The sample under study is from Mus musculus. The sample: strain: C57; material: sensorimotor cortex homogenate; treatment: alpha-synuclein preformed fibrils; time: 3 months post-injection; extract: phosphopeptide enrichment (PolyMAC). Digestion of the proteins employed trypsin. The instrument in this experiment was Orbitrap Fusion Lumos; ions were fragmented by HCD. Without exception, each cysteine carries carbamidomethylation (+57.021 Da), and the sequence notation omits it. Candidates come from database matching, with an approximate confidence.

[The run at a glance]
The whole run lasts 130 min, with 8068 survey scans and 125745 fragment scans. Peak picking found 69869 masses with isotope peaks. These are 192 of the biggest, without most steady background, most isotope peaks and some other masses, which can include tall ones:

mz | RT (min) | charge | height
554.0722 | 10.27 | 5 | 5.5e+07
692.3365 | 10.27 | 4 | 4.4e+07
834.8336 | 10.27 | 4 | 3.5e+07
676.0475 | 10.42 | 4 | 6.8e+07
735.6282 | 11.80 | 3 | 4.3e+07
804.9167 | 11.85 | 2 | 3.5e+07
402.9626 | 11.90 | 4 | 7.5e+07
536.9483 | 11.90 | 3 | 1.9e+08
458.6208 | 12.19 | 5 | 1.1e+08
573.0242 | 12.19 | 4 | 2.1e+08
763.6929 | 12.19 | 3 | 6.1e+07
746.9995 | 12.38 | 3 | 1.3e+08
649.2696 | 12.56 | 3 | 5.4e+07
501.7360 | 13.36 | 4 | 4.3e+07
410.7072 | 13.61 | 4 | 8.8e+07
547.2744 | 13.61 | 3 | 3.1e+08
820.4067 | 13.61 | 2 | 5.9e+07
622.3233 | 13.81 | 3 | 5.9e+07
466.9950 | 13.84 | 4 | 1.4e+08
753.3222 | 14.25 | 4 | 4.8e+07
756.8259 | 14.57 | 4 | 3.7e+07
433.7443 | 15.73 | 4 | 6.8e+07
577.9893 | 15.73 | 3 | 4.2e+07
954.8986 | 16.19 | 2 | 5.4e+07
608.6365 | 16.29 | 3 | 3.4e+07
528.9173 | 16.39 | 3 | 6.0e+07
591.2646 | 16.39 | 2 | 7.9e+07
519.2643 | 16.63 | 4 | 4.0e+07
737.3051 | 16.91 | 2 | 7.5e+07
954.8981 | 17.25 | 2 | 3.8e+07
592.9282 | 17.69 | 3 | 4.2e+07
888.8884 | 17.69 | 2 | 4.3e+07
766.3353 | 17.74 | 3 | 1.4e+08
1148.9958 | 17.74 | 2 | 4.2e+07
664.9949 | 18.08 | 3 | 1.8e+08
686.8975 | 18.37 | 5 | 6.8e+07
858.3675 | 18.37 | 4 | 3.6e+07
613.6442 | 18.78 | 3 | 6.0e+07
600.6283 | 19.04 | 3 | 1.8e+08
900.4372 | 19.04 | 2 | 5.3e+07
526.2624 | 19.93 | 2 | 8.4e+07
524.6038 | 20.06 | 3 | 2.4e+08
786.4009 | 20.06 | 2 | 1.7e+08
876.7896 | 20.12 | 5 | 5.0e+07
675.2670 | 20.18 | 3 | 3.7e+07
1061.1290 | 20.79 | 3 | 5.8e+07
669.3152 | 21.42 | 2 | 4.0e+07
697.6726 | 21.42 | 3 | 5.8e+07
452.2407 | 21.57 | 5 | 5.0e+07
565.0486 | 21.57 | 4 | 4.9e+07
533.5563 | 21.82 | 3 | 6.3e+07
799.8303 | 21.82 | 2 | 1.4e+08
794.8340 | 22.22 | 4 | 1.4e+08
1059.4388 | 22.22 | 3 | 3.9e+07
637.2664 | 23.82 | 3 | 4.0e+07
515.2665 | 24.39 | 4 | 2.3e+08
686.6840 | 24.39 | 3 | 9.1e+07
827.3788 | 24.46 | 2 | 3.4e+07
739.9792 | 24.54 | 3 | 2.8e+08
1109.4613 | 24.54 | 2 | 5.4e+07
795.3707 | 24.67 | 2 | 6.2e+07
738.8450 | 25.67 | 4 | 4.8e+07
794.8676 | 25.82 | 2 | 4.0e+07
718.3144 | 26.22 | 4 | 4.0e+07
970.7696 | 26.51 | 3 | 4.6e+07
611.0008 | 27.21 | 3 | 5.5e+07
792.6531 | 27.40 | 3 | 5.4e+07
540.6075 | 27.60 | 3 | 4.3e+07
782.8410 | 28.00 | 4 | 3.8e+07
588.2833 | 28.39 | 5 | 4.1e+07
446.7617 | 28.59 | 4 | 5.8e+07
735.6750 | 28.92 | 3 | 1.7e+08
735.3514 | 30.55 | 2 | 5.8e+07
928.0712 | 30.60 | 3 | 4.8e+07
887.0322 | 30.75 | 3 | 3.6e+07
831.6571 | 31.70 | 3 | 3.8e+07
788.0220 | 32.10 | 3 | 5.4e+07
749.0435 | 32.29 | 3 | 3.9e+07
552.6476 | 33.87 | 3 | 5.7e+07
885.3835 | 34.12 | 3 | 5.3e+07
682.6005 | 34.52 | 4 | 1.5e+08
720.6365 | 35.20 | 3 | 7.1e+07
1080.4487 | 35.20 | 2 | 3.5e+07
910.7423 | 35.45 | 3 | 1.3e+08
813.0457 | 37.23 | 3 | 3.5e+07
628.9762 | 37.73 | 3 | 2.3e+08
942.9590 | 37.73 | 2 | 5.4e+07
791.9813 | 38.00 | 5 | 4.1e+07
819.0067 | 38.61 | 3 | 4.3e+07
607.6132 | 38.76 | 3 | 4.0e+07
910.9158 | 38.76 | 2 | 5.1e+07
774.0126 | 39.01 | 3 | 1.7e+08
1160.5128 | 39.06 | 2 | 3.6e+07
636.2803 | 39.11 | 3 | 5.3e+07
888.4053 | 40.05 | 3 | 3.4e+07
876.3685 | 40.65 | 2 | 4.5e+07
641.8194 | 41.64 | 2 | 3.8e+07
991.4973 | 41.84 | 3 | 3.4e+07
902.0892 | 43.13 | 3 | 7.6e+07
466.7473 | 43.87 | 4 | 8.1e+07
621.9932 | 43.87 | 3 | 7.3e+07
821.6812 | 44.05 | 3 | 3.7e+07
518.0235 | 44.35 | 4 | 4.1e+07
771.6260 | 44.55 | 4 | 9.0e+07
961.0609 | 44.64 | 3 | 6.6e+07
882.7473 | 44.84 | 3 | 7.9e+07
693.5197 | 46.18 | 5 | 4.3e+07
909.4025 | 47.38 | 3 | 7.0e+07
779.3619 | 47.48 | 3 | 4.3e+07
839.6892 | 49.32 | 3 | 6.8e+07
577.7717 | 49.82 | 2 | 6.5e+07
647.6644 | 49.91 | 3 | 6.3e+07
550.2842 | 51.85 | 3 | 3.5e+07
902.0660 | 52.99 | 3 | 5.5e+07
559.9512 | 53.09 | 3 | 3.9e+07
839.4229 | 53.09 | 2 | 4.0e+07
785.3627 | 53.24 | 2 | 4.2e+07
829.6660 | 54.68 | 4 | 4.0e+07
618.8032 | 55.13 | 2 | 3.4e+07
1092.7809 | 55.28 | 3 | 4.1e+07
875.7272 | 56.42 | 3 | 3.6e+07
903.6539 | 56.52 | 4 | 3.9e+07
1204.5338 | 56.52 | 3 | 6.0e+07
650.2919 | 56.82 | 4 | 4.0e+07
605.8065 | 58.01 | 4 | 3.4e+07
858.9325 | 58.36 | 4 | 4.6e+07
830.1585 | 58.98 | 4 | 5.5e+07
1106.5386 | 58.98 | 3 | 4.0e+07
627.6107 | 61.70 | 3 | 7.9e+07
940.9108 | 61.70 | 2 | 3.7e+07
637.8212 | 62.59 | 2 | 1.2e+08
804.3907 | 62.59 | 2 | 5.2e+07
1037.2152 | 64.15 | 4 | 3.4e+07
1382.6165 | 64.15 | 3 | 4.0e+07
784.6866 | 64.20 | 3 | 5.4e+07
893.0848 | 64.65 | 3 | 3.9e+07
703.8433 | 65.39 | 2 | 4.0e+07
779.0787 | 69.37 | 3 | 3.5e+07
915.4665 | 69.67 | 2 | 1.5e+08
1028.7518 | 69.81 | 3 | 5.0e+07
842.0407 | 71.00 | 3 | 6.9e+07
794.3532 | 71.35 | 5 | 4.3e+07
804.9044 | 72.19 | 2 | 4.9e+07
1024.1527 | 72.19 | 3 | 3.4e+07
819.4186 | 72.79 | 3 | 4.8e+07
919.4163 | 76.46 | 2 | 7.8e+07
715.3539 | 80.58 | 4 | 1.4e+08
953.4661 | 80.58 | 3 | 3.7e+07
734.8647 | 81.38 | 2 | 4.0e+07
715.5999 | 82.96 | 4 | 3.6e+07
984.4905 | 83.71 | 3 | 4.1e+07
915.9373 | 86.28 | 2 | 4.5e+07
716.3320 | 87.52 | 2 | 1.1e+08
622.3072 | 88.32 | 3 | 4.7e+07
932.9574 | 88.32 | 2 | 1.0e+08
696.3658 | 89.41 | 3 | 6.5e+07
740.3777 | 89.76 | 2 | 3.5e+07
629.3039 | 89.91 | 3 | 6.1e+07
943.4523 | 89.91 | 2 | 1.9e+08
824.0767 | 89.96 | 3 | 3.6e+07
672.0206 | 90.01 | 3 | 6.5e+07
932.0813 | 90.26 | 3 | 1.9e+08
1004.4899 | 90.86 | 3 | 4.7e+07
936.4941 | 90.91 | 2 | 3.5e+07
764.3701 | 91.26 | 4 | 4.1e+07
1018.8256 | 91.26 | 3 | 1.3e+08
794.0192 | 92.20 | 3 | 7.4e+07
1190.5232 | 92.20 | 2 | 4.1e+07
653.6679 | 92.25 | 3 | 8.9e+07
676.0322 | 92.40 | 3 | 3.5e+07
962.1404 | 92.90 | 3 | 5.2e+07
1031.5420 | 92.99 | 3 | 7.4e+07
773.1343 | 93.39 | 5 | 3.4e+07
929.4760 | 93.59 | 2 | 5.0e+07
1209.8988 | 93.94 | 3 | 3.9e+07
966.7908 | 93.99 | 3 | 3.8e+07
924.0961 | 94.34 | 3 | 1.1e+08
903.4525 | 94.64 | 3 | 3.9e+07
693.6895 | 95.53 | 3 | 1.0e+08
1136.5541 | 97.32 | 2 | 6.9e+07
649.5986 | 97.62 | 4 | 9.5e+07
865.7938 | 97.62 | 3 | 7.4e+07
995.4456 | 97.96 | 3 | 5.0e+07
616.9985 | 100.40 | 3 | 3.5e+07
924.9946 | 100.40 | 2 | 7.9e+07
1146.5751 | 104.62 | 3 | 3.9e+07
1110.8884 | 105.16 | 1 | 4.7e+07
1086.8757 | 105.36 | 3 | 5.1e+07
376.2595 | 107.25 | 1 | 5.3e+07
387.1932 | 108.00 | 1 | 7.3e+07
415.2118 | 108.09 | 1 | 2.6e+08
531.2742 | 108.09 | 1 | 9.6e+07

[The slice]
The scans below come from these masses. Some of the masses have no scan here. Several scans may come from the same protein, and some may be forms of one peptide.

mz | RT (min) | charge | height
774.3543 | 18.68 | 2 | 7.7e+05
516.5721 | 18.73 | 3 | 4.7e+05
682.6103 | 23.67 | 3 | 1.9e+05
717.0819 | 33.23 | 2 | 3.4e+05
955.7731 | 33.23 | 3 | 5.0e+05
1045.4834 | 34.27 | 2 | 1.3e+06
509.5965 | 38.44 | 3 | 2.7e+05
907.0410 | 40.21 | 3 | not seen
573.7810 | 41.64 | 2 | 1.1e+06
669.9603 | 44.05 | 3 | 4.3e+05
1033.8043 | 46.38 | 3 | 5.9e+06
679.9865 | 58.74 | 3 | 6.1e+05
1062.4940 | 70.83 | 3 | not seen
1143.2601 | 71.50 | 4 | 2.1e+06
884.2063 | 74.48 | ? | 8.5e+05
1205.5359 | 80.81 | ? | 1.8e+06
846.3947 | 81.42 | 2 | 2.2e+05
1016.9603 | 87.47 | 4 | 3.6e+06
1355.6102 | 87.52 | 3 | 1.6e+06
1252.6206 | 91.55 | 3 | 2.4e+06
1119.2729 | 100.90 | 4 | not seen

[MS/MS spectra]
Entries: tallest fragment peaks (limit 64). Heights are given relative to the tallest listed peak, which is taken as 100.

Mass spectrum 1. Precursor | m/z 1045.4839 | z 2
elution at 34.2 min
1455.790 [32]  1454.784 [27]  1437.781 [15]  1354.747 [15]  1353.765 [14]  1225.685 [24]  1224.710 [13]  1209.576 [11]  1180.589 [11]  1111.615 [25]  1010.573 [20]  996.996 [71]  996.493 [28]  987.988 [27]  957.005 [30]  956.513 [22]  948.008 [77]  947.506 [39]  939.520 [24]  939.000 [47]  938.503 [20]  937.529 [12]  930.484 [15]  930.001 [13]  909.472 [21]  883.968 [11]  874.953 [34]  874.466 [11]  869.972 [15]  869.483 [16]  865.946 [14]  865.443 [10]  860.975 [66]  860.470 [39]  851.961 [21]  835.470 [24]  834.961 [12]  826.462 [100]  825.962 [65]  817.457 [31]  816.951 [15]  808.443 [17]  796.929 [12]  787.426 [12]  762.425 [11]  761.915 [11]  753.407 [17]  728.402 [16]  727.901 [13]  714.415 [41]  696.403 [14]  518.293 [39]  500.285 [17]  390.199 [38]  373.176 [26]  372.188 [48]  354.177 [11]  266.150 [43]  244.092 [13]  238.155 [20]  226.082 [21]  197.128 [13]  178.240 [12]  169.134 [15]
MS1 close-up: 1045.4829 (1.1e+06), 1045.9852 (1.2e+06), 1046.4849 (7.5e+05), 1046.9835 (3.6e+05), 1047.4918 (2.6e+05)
Ranked matches:
- SSS[+79.9663]PVTELTARS[+79.9663]PVKQDK, 55%
- SS[+79.9663]SPVTELTARS[+79.9663]PVKQDK, 20%
- S[+79.9663]SSPVTELTARS[+79.9663]PVKQDK, 20%
Protein: Serine/arginine repetitive matrix protein 2 (Srrm2, Q8BTI8)
Fragment matches for the leading candidate: 244.092 = b(3)-98 | 372.188 = y(3)-18 | 373.176 = y(3)-17 | 390.199 = y(3) | 500.285 = y(4)-18 | 518.293 = y(4) | 696.403 = y(6)-18 | 714.415 = y(6) | 727.901 = y(13)-98(2+) | 728.402 = y(13)-98(2+) 13C | 825.962 = y(15)-98(2+) | 826.462 = y(15)-98(2+) 13C | 865.946 = y(15)-18(2+) | 874.953 = y(15)(2+) | 996.493 = precursor-98(2+) | 1010.573 = y(9)-98 | 1111.615 = y(10)-98 | 1224.710 = y(11)-98

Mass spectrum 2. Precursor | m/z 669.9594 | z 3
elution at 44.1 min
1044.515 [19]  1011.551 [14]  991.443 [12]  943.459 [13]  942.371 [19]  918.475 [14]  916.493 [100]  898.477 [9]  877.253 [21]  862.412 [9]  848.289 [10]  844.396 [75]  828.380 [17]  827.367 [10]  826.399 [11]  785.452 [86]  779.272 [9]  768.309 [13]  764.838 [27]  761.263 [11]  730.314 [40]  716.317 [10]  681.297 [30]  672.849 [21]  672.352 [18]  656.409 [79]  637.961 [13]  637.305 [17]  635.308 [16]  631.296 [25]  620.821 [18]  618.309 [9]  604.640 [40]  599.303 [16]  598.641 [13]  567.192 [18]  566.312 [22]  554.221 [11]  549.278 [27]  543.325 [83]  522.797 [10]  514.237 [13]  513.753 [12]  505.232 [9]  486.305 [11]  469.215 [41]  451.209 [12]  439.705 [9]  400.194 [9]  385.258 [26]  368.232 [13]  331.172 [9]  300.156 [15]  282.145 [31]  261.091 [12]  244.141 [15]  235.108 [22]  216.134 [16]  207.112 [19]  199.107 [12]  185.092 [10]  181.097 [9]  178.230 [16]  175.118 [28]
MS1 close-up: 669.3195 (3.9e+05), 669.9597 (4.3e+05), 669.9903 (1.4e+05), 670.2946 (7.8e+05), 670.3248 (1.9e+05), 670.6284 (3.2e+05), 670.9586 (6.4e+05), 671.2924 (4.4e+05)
Ranked matches:
- SRSS[+79.9663]S[+79.9663]PDSKMELGTPLR, 85%
- SRS[+79.9663]SS[+79.9663]PDSKMELGTPLR, 10%
Protein: Serine/arginine repetitive matrix protein 2 (Srrm2, Q8BTI8)
Fragment matches for the leading candidate: 175.118 = y(1) | 181.097 = internal-TP-18 | 199.107 = internal-TP | 216.134 = internal-SK | 244.141 = b(2) | 261.091 = internal-ME | 282.145 = internal-ELG-18 | 300.156 = internal-ELG | 331.172 = b(3) | 368.232 = y(3)-17 | 385.258 = y(3) | 400.194 = b(4)-98 | 486.305 = y(4) | 522.797 = y(9)(2+) | 543.325 = y(5) | 566.312 = y(10)(2+) | 567.192 = b(5)-98 | 637.305 = precursor-98(3+) | 656.409 = y(6) | 672.352 = y(12)(2+) | 672.849 = y(12)(2+) 13C | 779.272 = b(7)-98 | 785.452 = y(7) | 877.253 = b(7) | 898.477 = y(8)-18 | 916.493 = y(8)

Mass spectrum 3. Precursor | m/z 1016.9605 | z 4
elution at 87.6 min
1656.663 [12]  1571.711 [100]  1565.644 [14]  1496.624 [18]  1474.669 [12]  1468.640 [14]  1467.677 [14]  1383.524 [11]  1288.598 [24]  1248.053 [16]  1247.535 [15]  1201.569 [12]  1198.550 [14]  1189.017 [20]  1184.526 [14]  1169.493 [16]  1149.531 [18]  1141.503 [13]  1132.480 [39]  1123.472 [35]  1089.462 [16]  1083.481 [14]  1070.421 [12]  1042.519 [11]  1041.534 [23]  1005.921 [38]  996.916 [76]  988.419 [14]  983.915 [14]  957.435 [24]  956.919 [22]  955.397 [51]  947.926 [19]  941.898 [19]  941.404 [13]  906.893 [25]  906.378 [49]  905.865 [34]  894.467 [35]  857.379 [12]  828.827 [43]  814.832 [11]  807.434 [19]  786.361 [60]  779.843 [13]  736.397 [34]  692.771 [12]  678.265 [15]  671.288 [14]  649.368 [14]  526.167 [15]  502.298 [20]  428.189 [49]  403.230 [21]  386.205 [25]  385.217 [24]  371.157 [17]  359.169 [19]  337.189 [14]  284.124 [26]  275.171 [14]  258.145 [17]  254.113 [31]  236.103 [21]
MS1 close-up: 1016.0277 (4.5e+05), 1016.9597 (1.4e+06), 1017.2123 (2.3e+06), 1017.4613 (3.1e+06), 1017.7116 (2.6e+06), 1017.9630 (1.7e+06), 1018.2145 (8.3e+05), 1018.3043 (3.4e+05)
Ranked matches:
- SRDS[+79.9663]PTGSSGSFHLCPGVTPSSIVPGESCFSASFVQQK, 95%
Protein: Serine/arginine repetitive matrix protein 2 (Srrm2, Q8BTI8)
Fragment matches: 258.145 = y(2)-17 | 275.171 = y(2) | 284.124 = internal-PGE | 359.169 = b(3) | 371.157 = internal-PGES | 385.217 = y(3)-18 | 386.205 = y(3)-17 | 403.230 = y(3) | 428.189 = b(4)-98 | 502.298 = y(4) | 526.167 = b(4) | 649.368 = y(5) | 736.397 = y(6) | 779.843 = b(15)-98(2+) | 786.361 = y(14)(2+) | 807.434 = y(7) | 828.827 = b(15)(2+) | 857.379 = b(9)-98 | 894.467 = y(8) | 905.865 = b(17)(2+) | 955.397 = b(18)(2+) | 996.916 = b(19)-18(2+) | 1005.921 = b(19)(2+) | 1041.534 = y(9) | 1089.462 = b(21)-17(2+) | 1132.480 = b(22)-18(2+) | 1184.526 = y(10)-17 | 1189.017 = b(23)-18(2+) | 1201.569 = y(10) | 1288.598 = y(11) | 1383.524 = b(13) | 1474.669 = y(13) | 1496.624 = b(14) | 1571.711 = y(14) | 1656.663 = b(15)

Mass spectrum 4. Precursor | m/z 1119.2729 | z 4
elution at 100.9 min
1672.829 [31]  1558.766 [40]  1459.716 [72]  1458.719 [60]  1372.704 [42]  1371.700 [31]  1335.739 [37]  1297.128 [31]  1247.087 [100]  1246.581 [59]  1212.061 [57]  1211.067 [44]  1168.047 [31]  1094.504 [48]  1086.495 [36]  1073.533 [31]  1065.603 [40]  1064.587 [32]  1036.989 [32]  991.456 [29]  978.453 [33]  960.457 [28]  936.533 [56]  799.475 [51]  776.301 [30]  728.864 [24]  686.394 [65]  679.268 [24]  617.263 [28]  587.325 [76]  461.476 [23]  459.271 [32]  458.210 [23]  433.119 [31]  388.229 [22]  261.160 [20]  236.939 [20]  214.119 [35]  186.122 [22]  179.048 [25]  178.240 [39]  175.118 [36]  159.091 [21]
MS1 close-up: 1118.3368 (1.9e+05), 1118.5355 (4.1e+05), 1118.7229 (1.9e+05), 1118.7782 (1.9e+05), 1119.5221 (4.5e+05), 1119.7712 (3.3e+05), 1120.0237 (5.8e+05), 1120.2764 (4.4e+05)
Ranked matches:
- TSVSEMLETLSDDDFVNVASFNSNAQDVSCFQHLVQANVR, 90%
Protein: Voltage-dependent calcium channel subunit alpha-2/delta-1 (Cacna2d1, O08532)
Fragment matches: 175.118 = y(1) | 186.122 = internal-VN-28 | 214.119 = internal-VN | 388.229 = y(3) | 433.119 = internal-SDDD | 459.271 = y(4) | 587.325 = y(5) | 617.263 = b(6)-18 | 686.394 = y(6) | 799.475 = y(7) | 936.533 = y(8) | 978.453 = b(9) | 1036.989 = y(18)(2+) | 1064.587 = y(9) | 1073.533 = b(10)-18 | 1211.067 = y(21)(2+) | 1246.581 = y(22)(2+) | 1247.087 = y(22)(2+) 13C | 1371.700 = y(11) | 1372.704 = y(11) 13C | 1458.719 = y(12) | 1459.716 = y(12) 13C | 1672.829 = y(14)

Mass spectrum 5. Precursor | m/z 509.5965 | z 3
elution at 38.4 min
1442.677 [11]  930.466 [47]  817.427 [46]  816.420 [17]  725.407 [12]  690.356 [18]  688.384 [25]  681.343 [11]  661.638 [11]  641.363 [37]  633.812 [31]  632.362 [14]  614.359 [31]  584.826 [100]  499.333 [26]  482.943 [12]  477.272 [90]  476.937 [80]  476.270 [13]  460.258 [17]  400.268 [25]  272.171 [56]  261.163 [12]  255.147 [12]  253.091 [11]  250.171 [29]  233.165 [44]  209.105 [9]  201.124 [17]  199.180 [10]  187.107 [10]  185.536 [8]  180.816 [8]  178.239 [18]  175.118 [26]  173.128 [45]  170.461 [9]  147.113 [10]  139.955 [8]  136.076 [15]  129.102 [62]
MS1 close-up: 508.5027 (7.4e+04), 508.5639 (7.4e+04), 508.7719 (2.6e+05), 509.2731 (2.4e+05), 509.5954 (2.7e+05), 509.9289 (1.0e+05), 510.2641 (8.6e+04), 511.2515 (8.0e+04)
Ranked matches:
- FLSRS[+79.9663]LEDVKPR, 65%
- FLS[+79.9663]RSLEDVKPR, 35%
Protein: Protein PRRC2C (Prrc2c, Q3TLH4)
Fragment matches for the leading candidate: 173.128 = internal-LS-28 | 175.118 = y(1) | 201.124 = internal-LS | 233.165 = a(2) | 250.171 = y(4)(2+) | 255.147 = y(2)-17 | 261.163 = b(2) | 272.171 = y(2) | 400.268 = y(3) | 476.937 = precursor-98(3+) | 477.272 = precursor-98(3+) 13C | 499.333 = y(4) | 584.826 = y(10)-98(2+) | 614.359 = y(5) | 633.812 = y(10)(2+) | 641.363 = y(11)-98(2+) | 681.343 = y(11)-18(2+) | 690.356 = y(11)(2+) | 930.466 = b(8)-98

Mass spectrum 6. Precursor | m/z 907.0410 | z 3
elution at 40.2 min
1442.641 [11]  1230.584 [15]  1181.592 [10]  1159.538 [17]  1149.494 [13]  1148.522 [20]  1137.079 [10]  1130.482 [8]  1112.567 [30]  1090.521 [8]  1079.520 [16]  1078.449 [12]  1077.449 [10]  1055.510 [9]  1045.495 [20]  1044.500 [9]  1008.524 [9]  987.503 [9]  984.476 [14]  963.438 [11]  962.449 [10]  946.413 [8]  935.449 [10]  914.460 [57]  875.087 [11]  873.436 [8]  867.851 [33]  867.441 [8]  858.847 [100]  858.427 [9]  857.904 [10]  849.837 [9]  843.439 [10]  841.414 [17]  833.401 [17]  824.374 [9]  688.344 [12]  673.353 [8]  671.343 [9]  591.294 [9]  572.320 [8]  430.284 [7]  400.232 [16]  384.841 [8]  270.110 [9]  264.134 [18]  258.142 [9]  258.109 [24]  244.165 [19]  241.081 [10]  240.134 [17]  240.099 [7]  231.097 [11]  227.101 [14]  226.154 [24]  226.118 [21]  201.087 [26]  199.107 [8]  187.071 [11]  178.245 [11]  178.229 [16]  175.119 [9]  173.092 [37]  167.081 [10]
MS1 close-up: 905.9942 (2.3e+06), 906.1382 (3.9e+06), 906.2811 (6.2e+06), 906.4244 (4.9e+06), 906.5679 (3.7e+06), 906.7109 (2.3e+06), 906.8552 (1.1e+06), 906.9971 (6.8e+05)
Ranked matches:
- S[+79.9663]GT[+79.9663]PPRPGSVTNMQADECTATPQR with an M+1 precursor, 30%
- SGT[+79.9663]PPRPGS[+79.9663]VTNMQADECTATPQR with an M+1 precursor, 20%
- SGT[+79.9663]PPRPGSVT[+79.9663]NMQADECTATPQR with an M+1 precursor, 20%
- S[+79.9663]GTPPRPGS[+79.9663]VTNMQADECTATPQR with an M+1 precursor, 10%
- anything else, 20%
Protein: Serine/arginine repetitive matrix protein 2 (Srrm2, Q8BTI8), if the peptide is right
Fragment matches for the leading candidate: 175.119 = y(1) | 400.232 = y(3) | 572.320 = y(5) | 673.353 = y(6) | 833.401 = y(7) | 962.449 = y(8) | 1077.449 = y(9) | 1078.449 = y(9) 13C | 1130.482 = y(10)-18 | 1148.522 = y(10)

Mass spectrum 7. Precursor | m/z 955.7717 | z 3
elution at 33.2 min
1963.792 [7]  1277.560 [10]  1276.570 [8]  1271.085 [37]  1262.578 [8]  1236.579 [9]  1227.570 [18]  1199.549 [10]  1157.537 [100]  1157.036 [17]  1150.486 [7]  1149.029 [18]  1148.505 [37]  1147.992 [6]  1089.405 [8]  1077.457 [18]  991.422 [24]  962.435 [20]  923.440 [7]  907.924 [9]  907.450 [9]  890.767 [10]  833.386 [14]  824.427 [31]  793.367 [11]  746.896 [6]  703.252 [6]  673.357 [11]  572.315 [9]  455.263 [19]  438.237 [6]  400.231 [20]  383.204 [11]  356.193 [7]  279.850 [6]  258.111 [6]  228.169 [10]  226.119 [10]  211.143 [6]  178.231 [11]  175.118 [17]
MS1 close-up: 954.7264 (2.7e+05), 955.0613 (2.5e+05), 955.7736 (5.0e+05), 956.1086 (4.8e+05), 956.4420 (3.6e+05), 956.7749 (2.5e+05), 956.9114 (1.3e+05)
Ranked matches:
- VKSGT[+79.9663]PPRPGSVTNMQADECTATPQR, 60%
- VKS[+79.9663]GTPPRPGSVTNMQADECTATPQR, 30%
Protein: Serine/arginine repetitive matrix protein 2 (Srrm2, Q8BTI8)
Fragment matches for the leading candidate: 175.118 = y(1) | 211.143 = b(2)-17 | 228.169 = b(2) | 383.204 = y(3)-17 | 400.231 = y(3) | 455.263 = b(5)-98 | 572.315 = y(5) | 673.357 = y(6) | 833.386 = y(7) | 962.435 = y(8) | 1077.457 = y(9) | 1148.505 = y(10) | 1157.036 = y(21)(2+) | 1276.570 = y(11)

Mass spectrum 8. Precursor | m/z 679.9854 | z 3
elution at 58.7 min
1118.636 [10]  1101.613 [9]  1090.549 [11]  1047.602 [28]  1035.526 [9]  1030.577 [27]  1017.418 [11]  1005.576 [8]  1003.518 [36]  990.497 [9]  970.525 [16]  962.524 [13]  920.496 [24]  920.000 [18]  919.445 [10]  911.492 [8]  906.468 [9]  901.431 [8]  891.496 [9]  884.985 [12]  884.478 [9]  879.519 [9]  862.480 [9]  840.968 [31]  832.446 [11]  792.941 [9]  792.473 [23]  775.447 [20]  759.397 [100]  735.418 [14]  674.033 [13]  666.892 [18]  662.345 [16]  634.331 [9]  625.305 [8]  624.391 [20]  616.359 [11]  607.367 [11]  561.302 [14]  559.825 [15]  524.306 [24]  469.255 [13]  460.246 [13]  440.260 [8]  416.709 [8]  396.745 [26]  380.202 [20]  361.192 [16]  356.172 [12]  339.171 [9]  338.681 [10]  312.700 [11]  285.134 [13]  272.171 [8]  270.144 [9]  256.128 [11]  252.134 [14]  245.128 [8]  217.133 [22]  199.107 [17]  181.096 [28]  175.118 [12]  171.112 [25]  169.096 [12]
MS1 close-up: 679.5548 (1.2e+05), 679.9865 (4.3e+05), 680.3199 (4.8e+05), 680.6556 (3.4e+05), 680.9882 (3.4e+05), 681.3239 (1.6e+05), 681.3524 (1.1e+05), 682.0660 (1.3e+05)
Ranked matches:
- FHALSS[+79.9663]PQSPFPTTPTSR, 75%
- FHALS[+79.9663]SPQSPFPTTPTSR, 20%
Protein: Signal-induced proliferation-associated 1-like protein 1 (Sipa1l1, Q8C0T5)
Fragment matches for the leading candidate: 175.118 = y(1) | 285.134 = b(2) | 356.172 = b(3) | 380.202 = y(7)(2+) | 460.246 = y(4) | 469.255 = b(4) | 561.302 = y(5) | 625.305 = b(6)-98 | 662.345 = y(6) | 759.397 = y(7) | 906.468 = y(8) | 1003.518 = y(9) | 1017.418 = b(9)-18 | 1090.549 = y(10)

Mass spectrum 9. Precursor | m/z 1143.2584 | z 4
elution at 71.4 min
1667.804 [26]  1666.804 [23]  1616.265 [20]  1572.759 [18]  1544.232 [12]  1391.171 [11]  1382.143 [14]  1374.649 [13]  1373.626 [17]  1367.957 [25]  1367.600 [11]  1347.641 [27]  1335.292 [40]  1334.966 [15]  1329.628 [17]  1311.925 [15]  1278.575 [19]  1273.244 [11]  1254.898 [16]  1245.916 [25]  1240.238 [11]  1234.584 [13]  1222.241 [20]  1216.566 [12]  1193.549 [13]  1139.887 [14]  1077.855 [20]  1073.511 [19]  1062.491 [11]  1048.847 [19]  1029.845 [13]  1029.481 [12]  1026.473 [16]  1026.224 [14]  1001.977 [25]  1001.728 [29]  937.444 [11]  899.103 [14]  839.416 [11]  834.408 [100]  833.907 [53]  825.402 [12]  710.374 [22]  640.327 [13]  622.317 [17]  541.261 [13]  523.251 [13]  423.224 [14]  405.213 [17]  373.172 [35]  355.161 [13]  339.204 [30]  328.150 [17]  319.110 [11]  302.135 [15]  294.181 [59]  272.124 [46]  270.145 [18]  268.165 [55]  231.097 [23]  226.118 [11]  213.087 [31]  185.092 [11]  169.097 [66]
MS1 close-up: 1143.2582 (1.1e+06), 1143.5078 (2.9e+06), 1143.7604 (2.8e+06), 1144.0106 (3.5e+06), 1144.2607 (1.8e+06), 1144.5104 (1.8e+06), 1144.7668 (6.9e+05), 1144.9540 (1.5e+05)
Ranked matches:
- AAETPAVASCWSGPQVS[+79.9663]PEHKELSHS[+79.9663]PPRENSFESSLEFK, 30%
- AAETPAVASCWSGPQVS[+79.9663]PEHKELS[+79.9663]HSPPRENSFESSLEFK, 15%
- AAETPAVASCWS[+79.9663]GPQVS[+79.9663]PEHKELSHSPPRENSFESSLEFK, 10%
- AAETPAVAS[+79.9663]CWSGPQVS[+79.9663]PEHKELSHSPPRENSFESSLEFK, 5%
- anything else, 40%
Protein: Serine/arginine repetitive matrix protein 2 (Srrm2, Q8BTI8), if the peptide is right
Fragment matches for the leading candidate: 268.165 = internal-PAV | 270.145 = internal-TPA | 272.124 = b(3) | 294.181 = y(2) | 302.135 = internal-AET | 328.150 = internal-ETP | 339.204 = internal-PAVA | 355.161 = b(4)-18 | 373.172 = b(4) | 405.213 = y(3)-18 | 423.224 = y(3) | 523.251 = b(6)-18 | 541.261 = b(6) | 622.317 = b(7)-18 | 640.327 = b(7) | 710.374 = y(6) | 833.907 = y(14)(2+) | 834.408 = y(14)(2+) 13C | 839.416 = y(7) | 1073.511 = y(9) | 1367.600 = y(35)(3+) | 1666.804 = y(14) | 1667.804 = y(14) 13C

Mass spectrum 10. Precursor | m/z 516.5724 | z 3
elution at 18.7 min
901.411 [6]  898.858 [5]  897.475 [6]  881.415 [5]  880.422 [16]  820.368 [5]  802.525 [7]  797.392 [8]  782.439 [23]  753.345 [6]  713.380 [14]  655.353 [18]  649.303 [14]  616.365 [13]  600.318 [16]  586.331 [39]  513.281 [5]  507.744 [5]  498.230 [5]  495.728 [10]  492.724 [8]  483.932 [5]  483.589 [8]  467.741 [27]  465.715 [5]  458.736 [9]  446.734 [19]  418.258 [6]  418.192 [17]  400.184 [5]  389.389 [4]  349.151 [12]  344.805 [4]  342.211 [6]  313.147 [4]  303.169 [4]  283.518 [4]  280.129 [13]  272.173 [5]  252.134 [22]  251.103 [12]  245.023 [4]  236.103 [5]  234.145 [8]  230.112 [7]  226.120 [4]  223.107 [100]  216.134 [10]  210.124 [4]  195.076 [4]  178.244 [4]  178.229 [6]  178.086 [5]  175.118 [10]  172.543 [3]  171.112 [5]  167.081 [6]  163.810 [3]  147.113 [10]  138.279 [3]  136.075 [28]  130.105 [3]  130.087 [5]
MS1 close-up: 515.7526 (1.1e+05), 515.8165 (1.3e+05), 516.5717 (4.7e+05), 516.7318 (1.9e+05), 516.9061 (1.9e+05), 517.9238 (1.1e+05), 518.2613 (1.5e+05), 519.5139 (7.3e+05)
Ranked matches:
- SYSSKDPS[+79.9663]PTLASK, 99%
Protein: Signal-induced proliferation-associated 1-like protein 1 (Sipa1l1, Q8C0T5)
Fragment matches: 130.087 = y(1)-17 | 136.075 = imm(Y) | 147.113 = y(1) | 216.134 = y(2)-18 | 223.107 = a(2) | 234.145 = y(2) | 251.103 = b(2) | 418.192 = internal-SSKD | 418.258 = y(4) | 498.230 = y(9)(2+) | 513.281 = y(10)-98(2+) | 600.318 = y(12)-98(2+) | 616.365 = y(6) | 649.303 = y(12)(2+) | 782.439 = y(8)-98 | 880.422 = y(8) | 897.475 = y(9)-98

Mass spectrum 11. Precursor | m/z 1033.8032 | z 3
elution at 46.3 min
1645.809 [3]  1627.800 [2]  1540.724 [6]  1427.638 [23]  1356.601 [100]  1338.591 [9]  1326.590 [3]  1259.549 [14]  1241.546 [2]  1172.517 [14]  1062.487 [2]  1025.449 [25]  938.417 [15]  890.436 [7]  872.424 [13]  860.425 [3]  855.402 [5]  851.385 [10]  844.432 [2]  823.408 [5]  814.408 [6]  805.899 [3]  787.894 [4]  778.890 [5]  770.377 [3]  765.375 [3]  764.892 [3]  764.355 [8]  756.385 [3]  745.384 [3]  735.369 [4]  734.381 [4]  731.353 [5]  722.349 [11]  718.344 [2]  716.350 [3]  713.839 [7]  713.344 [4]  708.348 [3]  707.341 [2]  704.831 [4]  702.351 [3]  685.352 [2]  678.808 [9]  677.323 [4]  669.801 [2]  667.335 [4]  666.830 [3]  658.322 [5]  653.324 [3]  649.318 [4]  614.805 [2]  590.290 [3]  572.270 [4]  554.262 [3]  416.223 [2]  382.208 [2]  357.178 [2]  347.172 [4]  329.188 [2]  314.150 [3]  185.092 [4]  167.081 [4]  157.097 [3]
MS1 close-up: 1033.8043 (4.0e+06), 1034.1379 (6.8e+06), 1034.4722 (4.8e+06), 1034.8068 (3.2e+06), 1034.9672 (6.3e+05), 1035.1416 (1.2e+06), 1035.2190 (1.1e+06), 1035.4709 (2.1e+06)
Ranked matches:
- S[+79.9663]SPKEELHPTASSQLAPSFSSSSSSSSGPR, 50%
- SS[+79.9663]PKEELHPTASSQLAPSFSSSSSSSSGPR, 40%
Protein: Signal-induced proliferation-associated 1-like protein 1 (Sipa1l1, Q8C0T5)
Fragment matches for the leading candidate: 157.097 = internal-SP-28 | 167.081 = internal-SP-18 | 185.092 = internal-SP | 357.178 = internal-PTAS | 382.208 = b(4)-98 | 416.223 = y(4) | 572.270 = internal-PTASSQ | 590.290 = y(6) | 669.801 = y(14)-18(2+) | 677.323 = y(7) | 678.808 = y(14)(2+) | 731.353 = b(14)-98(2+) | 734.381 = internal-PKEELH | 764.355 = y(8) | 787.894 = b(15)-98(2+) | 823.408 = b(16)-98(2+) | 851.385 = y(9) | 890.436 = b(8)-98 | 938.417 = y(10) | 1025.449 = y(11) | 1172.517 = y(12) | 1241.546 = y(13)-18 | 1259.549 = y(13) | 1338.591 = y(14)-18 | 1356.601 = y(14) | 1427.638 = y(15) | 1540.724 = y(16) | 1645.809 = b(16)-98

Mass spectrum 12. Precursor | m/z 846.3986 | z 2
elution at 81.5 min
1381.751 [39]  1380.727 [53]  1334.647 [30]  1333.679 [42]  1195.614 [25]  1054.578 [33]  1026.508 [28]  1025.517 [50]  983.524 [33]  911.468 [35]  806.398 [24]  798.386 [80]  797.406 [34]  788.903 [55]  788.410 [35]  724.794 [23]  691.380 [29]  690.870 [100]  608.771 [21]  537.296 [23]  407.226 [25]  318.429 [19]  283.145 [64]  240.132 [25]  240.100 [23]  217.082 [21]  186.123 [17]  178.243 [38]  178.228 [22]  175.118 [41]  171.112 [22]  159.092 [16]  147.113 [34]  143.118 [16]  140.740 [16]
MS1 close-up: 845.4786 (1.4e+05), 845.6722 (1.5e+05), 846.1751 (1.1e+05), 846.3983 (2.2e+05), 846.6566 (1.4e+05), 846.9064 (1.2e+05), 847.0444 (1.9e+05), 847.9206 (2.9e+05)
Ranked matches:
- GKGSS[+79.9663]GLNLGNFFASR, 50%
- GKGS[+79.9663]SGLNLGNFFASR, 40%
Protein: Peptidyl-glycine alpha-amidating monooxygenase (Pam, P97467)
Fragment matches for the leading candidate: 175.118 = y(1) | 186.123 = b(2) | 797.406 = precursor-98(2+) | 798.386 = y(7) | 911.468 = y(8) | 1025.517 = y(9) | 1195.614 = y(11)

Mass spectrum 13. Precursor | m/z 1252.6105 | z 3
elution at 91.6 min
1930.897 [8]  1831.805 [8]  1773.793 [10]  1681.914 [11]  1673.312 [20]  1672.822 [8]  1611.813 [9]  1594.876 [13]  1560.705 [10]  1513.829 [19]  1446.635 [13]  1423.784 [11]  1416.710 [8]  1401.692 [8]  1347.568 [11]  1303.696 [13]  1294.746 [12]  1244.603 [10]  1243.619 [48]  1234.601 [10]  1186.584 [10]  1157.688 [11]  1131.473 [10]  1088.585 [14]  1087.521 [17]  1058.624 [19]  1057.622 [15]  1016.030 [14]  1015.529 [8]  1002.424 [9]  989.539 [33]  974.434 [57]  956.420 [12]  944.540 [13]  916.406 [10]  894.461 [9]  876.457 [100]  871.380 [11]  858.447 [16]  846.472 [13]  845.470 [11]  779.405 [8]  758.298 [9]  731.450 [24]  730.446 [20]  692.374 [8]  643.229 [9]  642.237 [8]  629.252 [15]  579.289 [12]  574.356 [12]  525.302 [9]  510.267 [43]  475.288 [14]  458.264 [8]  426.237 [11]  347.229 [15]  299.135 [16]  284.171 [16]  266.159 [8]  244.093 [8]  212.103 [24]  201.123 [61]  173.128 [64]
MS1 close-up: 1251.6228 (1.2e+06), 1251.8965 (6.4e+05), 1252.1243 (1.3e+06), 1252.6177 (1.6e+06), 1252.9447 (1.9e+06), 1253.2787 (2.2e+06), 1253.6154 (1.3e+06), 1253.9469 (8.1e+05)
Ranked matches:
- SLLPNSSQDELMEVEKSEQPLSQVLPSLS[+79.9663]PEHK, 90%
Protein: Serine/arginine repetitive matrix protein 2 (Srrm2, Q8BTI8)
Fragment matches: 173.128 = a(2) | 201.123 = b(2) | 212.103 = internal-PN | 244.093 = internal-QD | 266.159 = y(2)-18 | 284.171 = y(2) | 299.135 = internal-PNS | 426.237 = internal-QPLS | 510.267 = y(4) | 525.302 = b(5) | 579.289 = y(5)-98 | 629.252 = internal-PNSSQD | 692.374 = y(6)-98 | 779.405 = y(7)-98 | 876.457 = y(8)-98 | 956.420 = y(8)-18 | 974.434 = y(8) | 989.539 = y(9)-98 | 1087.521 = y(9) | 1186.584 = y(10) | 1303.696 = y(12)-98 | 1513.829 = y(14)-98 | 1611.813 = y(14) | 1672.822 = y(30)-98(2+) | 1673.312 = y(30)-98(2+) 13C

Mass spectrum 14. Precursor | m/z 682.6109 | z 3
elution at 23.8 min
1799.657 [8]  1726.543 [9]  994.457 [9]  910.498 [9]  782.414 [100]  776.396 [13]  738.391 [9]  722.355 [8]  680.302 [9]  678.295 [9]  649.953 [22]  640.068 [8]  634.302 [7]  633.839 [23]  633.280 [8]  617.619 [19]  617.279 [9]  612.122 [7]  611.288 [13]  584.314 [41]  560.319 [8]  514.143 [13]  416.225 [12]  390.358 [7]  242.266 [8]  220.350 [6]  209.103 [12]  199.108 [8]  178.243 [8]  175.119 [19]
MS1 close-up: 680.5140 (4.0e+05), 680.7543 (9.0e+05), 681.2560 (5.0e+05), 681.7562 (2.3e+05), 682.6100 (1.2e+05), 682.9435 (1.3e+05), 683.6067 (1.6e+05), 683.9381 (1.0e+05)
Ranked matches:
- HAS[+79.9663]S[+79.9663]S[+79.9663]PESLKPTPAPGSR, 65%
- HAS[+79.9663]SS[+79.9663]PES[+79.9663]LKPTPAPGSR, 10%
- HASS[+79.9663]S[+79.9663]PES[+79.9663]LKPTPAPGSR, 5%
- anything else, 20%
Protein: Serine/arginine repetitive matrix protein 2 (Srrm2, Q8BTI8)
Fragment matches for the leading candidate: 175.119 = y(1) | 199.108 = internal-PT | 209.103 = b(2) | 416.225 = y(4) | 584.314 = y(6) | 612.122 = b(5)-98 | 649.953 = precursor-98(3+) | 782.414 = y(8)

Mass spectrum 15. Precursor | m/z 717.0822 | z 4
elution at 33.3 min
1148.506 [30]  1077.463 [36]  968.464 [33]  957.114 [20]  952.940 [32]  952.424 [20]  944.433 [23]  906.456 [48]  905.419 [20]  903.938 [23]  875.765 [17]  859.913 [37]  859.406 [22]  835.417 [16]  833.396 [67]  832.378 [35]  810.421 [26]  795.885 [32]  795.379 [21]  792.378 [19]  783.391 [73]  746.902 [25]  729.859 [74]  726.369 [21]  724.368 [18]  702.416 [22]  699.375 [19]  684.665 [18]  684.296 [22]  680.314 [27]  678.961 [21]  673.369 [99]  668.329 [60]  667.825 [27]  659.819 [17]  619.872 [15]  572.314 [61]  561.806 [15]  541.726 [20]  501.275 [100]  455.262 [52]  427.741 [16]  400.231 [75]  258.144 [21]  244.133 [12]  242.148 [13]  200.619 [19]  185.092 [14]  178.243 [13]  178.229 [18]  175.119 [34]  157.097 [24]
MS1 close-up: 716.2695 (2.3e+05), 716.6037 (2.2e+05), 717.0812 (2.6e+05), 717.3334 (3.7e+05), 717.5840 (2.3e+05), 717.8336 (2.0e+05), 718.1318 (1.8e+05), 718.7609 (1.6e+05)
Ranked matches:
- VKSGT[+79.9663]PPRPGSVTNMQADECTATPQR, 50%
- VKS[+79.9663]GTPPRPGSVTNMQADECTATPQR, 30%
- VKSGTPPRPGS[+79.9663]VTNMQADECTATPQR, 5%
Protein: Serine/arginine repetitive matrix protein 2 (Srrm2, Q8BTI8)
Fragment matches for the leading candidate: 175.119 = y(1) | 200.619 = y(3)(2+) | 400.231 = y(3) | 455.262 = b(5)-98 | 501.275 = y(4) | 572.314 = y(5) | 673.369 = y(6) | 729.859 = b(14)(2+) | 795.379 = b(15)(2+) | 795.885 = b(15)(2+) 13C | 810.421 = b(16)-98(2+) | 833.396 = y(7) | 859.406 = b(16)(2+) | 859.913 = b(16)(2+) 13C | 944.433 = y(8)-18 | 952.424 = b(18)(2+) | 1077.463 = y(9) | 1148.506 = y(10)

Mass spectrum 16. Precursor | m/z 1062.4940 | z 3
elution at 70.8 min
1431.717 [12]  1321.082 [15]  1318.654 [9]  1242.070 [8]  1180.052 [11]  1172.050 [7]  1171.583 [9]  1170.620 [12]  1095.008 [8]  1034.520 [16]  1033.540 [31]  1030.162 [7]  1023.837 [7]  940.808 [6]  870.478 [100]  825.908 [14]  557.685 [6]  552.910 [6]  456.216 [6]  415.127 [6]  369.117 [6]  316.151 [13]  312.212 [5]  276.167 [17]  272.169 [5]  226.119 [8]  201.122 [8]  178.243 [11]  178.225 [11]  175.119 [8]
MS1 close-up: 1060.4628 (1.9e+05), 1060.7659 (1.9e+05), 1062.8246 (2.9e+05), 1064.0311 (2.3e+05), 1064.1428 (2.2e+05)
Ranked matches:
- ISDLGNKTS[+79.9663]PMSHSFANFHYPGVQNLSR with an M+1 precursor, 65%
- ISDLGNKT[+79.9663]SPMSHSFANFHYPGVQNLSR with an M+1 precursor, 10%
- ISDLGNKTSPMSHS[+79.9663]FANFHYPGVQNLSR with an M+1 precursor, 5%
- ISDLGNKTSPMS[+79.9663]HSFANFHYPGVQNLSR with an M+1 precursor, 5%
Protein: WD repeat-containing protein 47 (Wdr47, Q8CGF6)
Fragment matches for the leading candidate: 175.119 = y(1) | 201.122 = b(2) | 316.151 = b(3) | 870.478 = y(8) | 1033.540 = y(9) | 1095.008 = y(19)(2+) | 1170.620 = y(10) | 1180.052 = y(21)-98(2+) | 1431.717 = y(12)

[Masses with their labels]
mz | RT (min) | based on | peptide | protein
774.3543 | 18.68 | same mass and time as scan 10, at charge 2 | SYSSKDPS[+79.9663]PTLASK | Sipa1l1
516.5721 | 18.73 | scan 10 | SYSSKDPS[+79.9663]PTLASK | Sipa1l1
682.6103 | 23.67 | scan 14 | HAS[+79.9663]S[+79.9663]S[+79.9663]PESLKPTPAPGSR (site uncertain) | Srrm2
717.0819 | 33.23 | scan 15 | VKSGT[+79.9663]PPRPGSVTNMQADECTATPQR (site uncertain) | Srrm2
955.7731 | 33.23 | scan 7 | VKSGT[+79.9663]PPRPGSVTNMQADECTATPQR (site uncertain) | Srrm2
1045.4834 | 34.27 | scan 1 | SSS[+79.9663]PVTELTARS[+79.9663]PVKQDK (site uncertain) | Srrm2
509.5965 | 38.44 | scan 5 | FLSRS[+79.9663]LEDVKPR (site uncertain) | Prrc2c
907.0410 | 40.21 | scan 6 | S[+79.9663]GT[+79.9663]PPRPGSVTNMQADECTATPQR with an M+1 precursor (only a guess) | Srrm2, if the peptide is right
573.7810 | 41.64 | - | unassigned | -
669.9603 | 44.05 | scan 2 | SRSS[+79.9663]S[+79.9663]PDSKMELGTPLR (site uncertain) | Srrm2
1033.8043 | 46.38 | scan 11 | S[+79.9663]SPKEELHPTASSQLAPSFSSSSSSSSGPR (site uncertain) | Sipa1l1
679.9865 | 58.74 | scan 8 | FHALSS[+79.9663]PQSPFPTTPTSR (site uncertain) | Sipa1l1
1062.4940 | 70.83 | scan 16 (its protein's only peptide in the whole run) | ISDLGNKTS[+79.9663]PMSHSFANFHYPGVQNLSR with an M+1 precursor (site uncertain) | Wdr47 (rests on one peptide)
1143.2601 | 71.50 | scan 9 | AAETPAVASCWSGPQVS[+79.9663]PEHKELSHS[+79.9663]PPRENSFESSLEFK (only a guess) | Srrm2, if the peptide is right
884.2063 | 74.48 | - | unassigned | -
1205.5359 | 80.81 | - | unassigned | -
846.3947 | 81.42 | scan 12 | GKGSS[+79.9663]GLNLGNFFASR (site uncertain) | Pam
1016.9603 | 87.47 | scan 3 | SRDS[+79.9663]PTGSSGSFHLCPGVTPSSIVPGESCFSASFVQQK | Srrm2
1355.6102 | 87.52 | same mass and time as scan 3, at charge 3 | SRDS[+79.9663]PTGSSGSFHLCPGVTPSSIVPGESCFSASFVQQK | Srrm2
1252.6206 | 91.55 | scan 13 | SLLPNSSQDELMEVEKSEQPLSQVLPSLS[+79.9663]PEHK | Srrm2
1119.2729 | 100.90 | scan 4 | TSVSEMLETLSDDDFVNVASFNSNAQDVSCFQHLVQANVR | Cacna2d1

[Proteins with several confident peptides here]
- Scans 1, 2, 3, 7, 13, 14 and 15: 6 peptides of Serine/arginine repetitive matrix protein 2 (Srrm2, Q8BTI8). These scans cover residues 431-448, 819-844, 942-958, 990-1027, 1066-1083 and 1188-1220 of its 2703 residues. Scans 6 and 9 may belong here too.
- Scans 8, 10 and 11: 3 peptides of Signal-induced proliferation-associated 1-like protein 1 (Sipa1l1, Q8C0T5). These scans cover residues 1421-1450, 1539-1556 and 1705-1718 of its 1782 residues.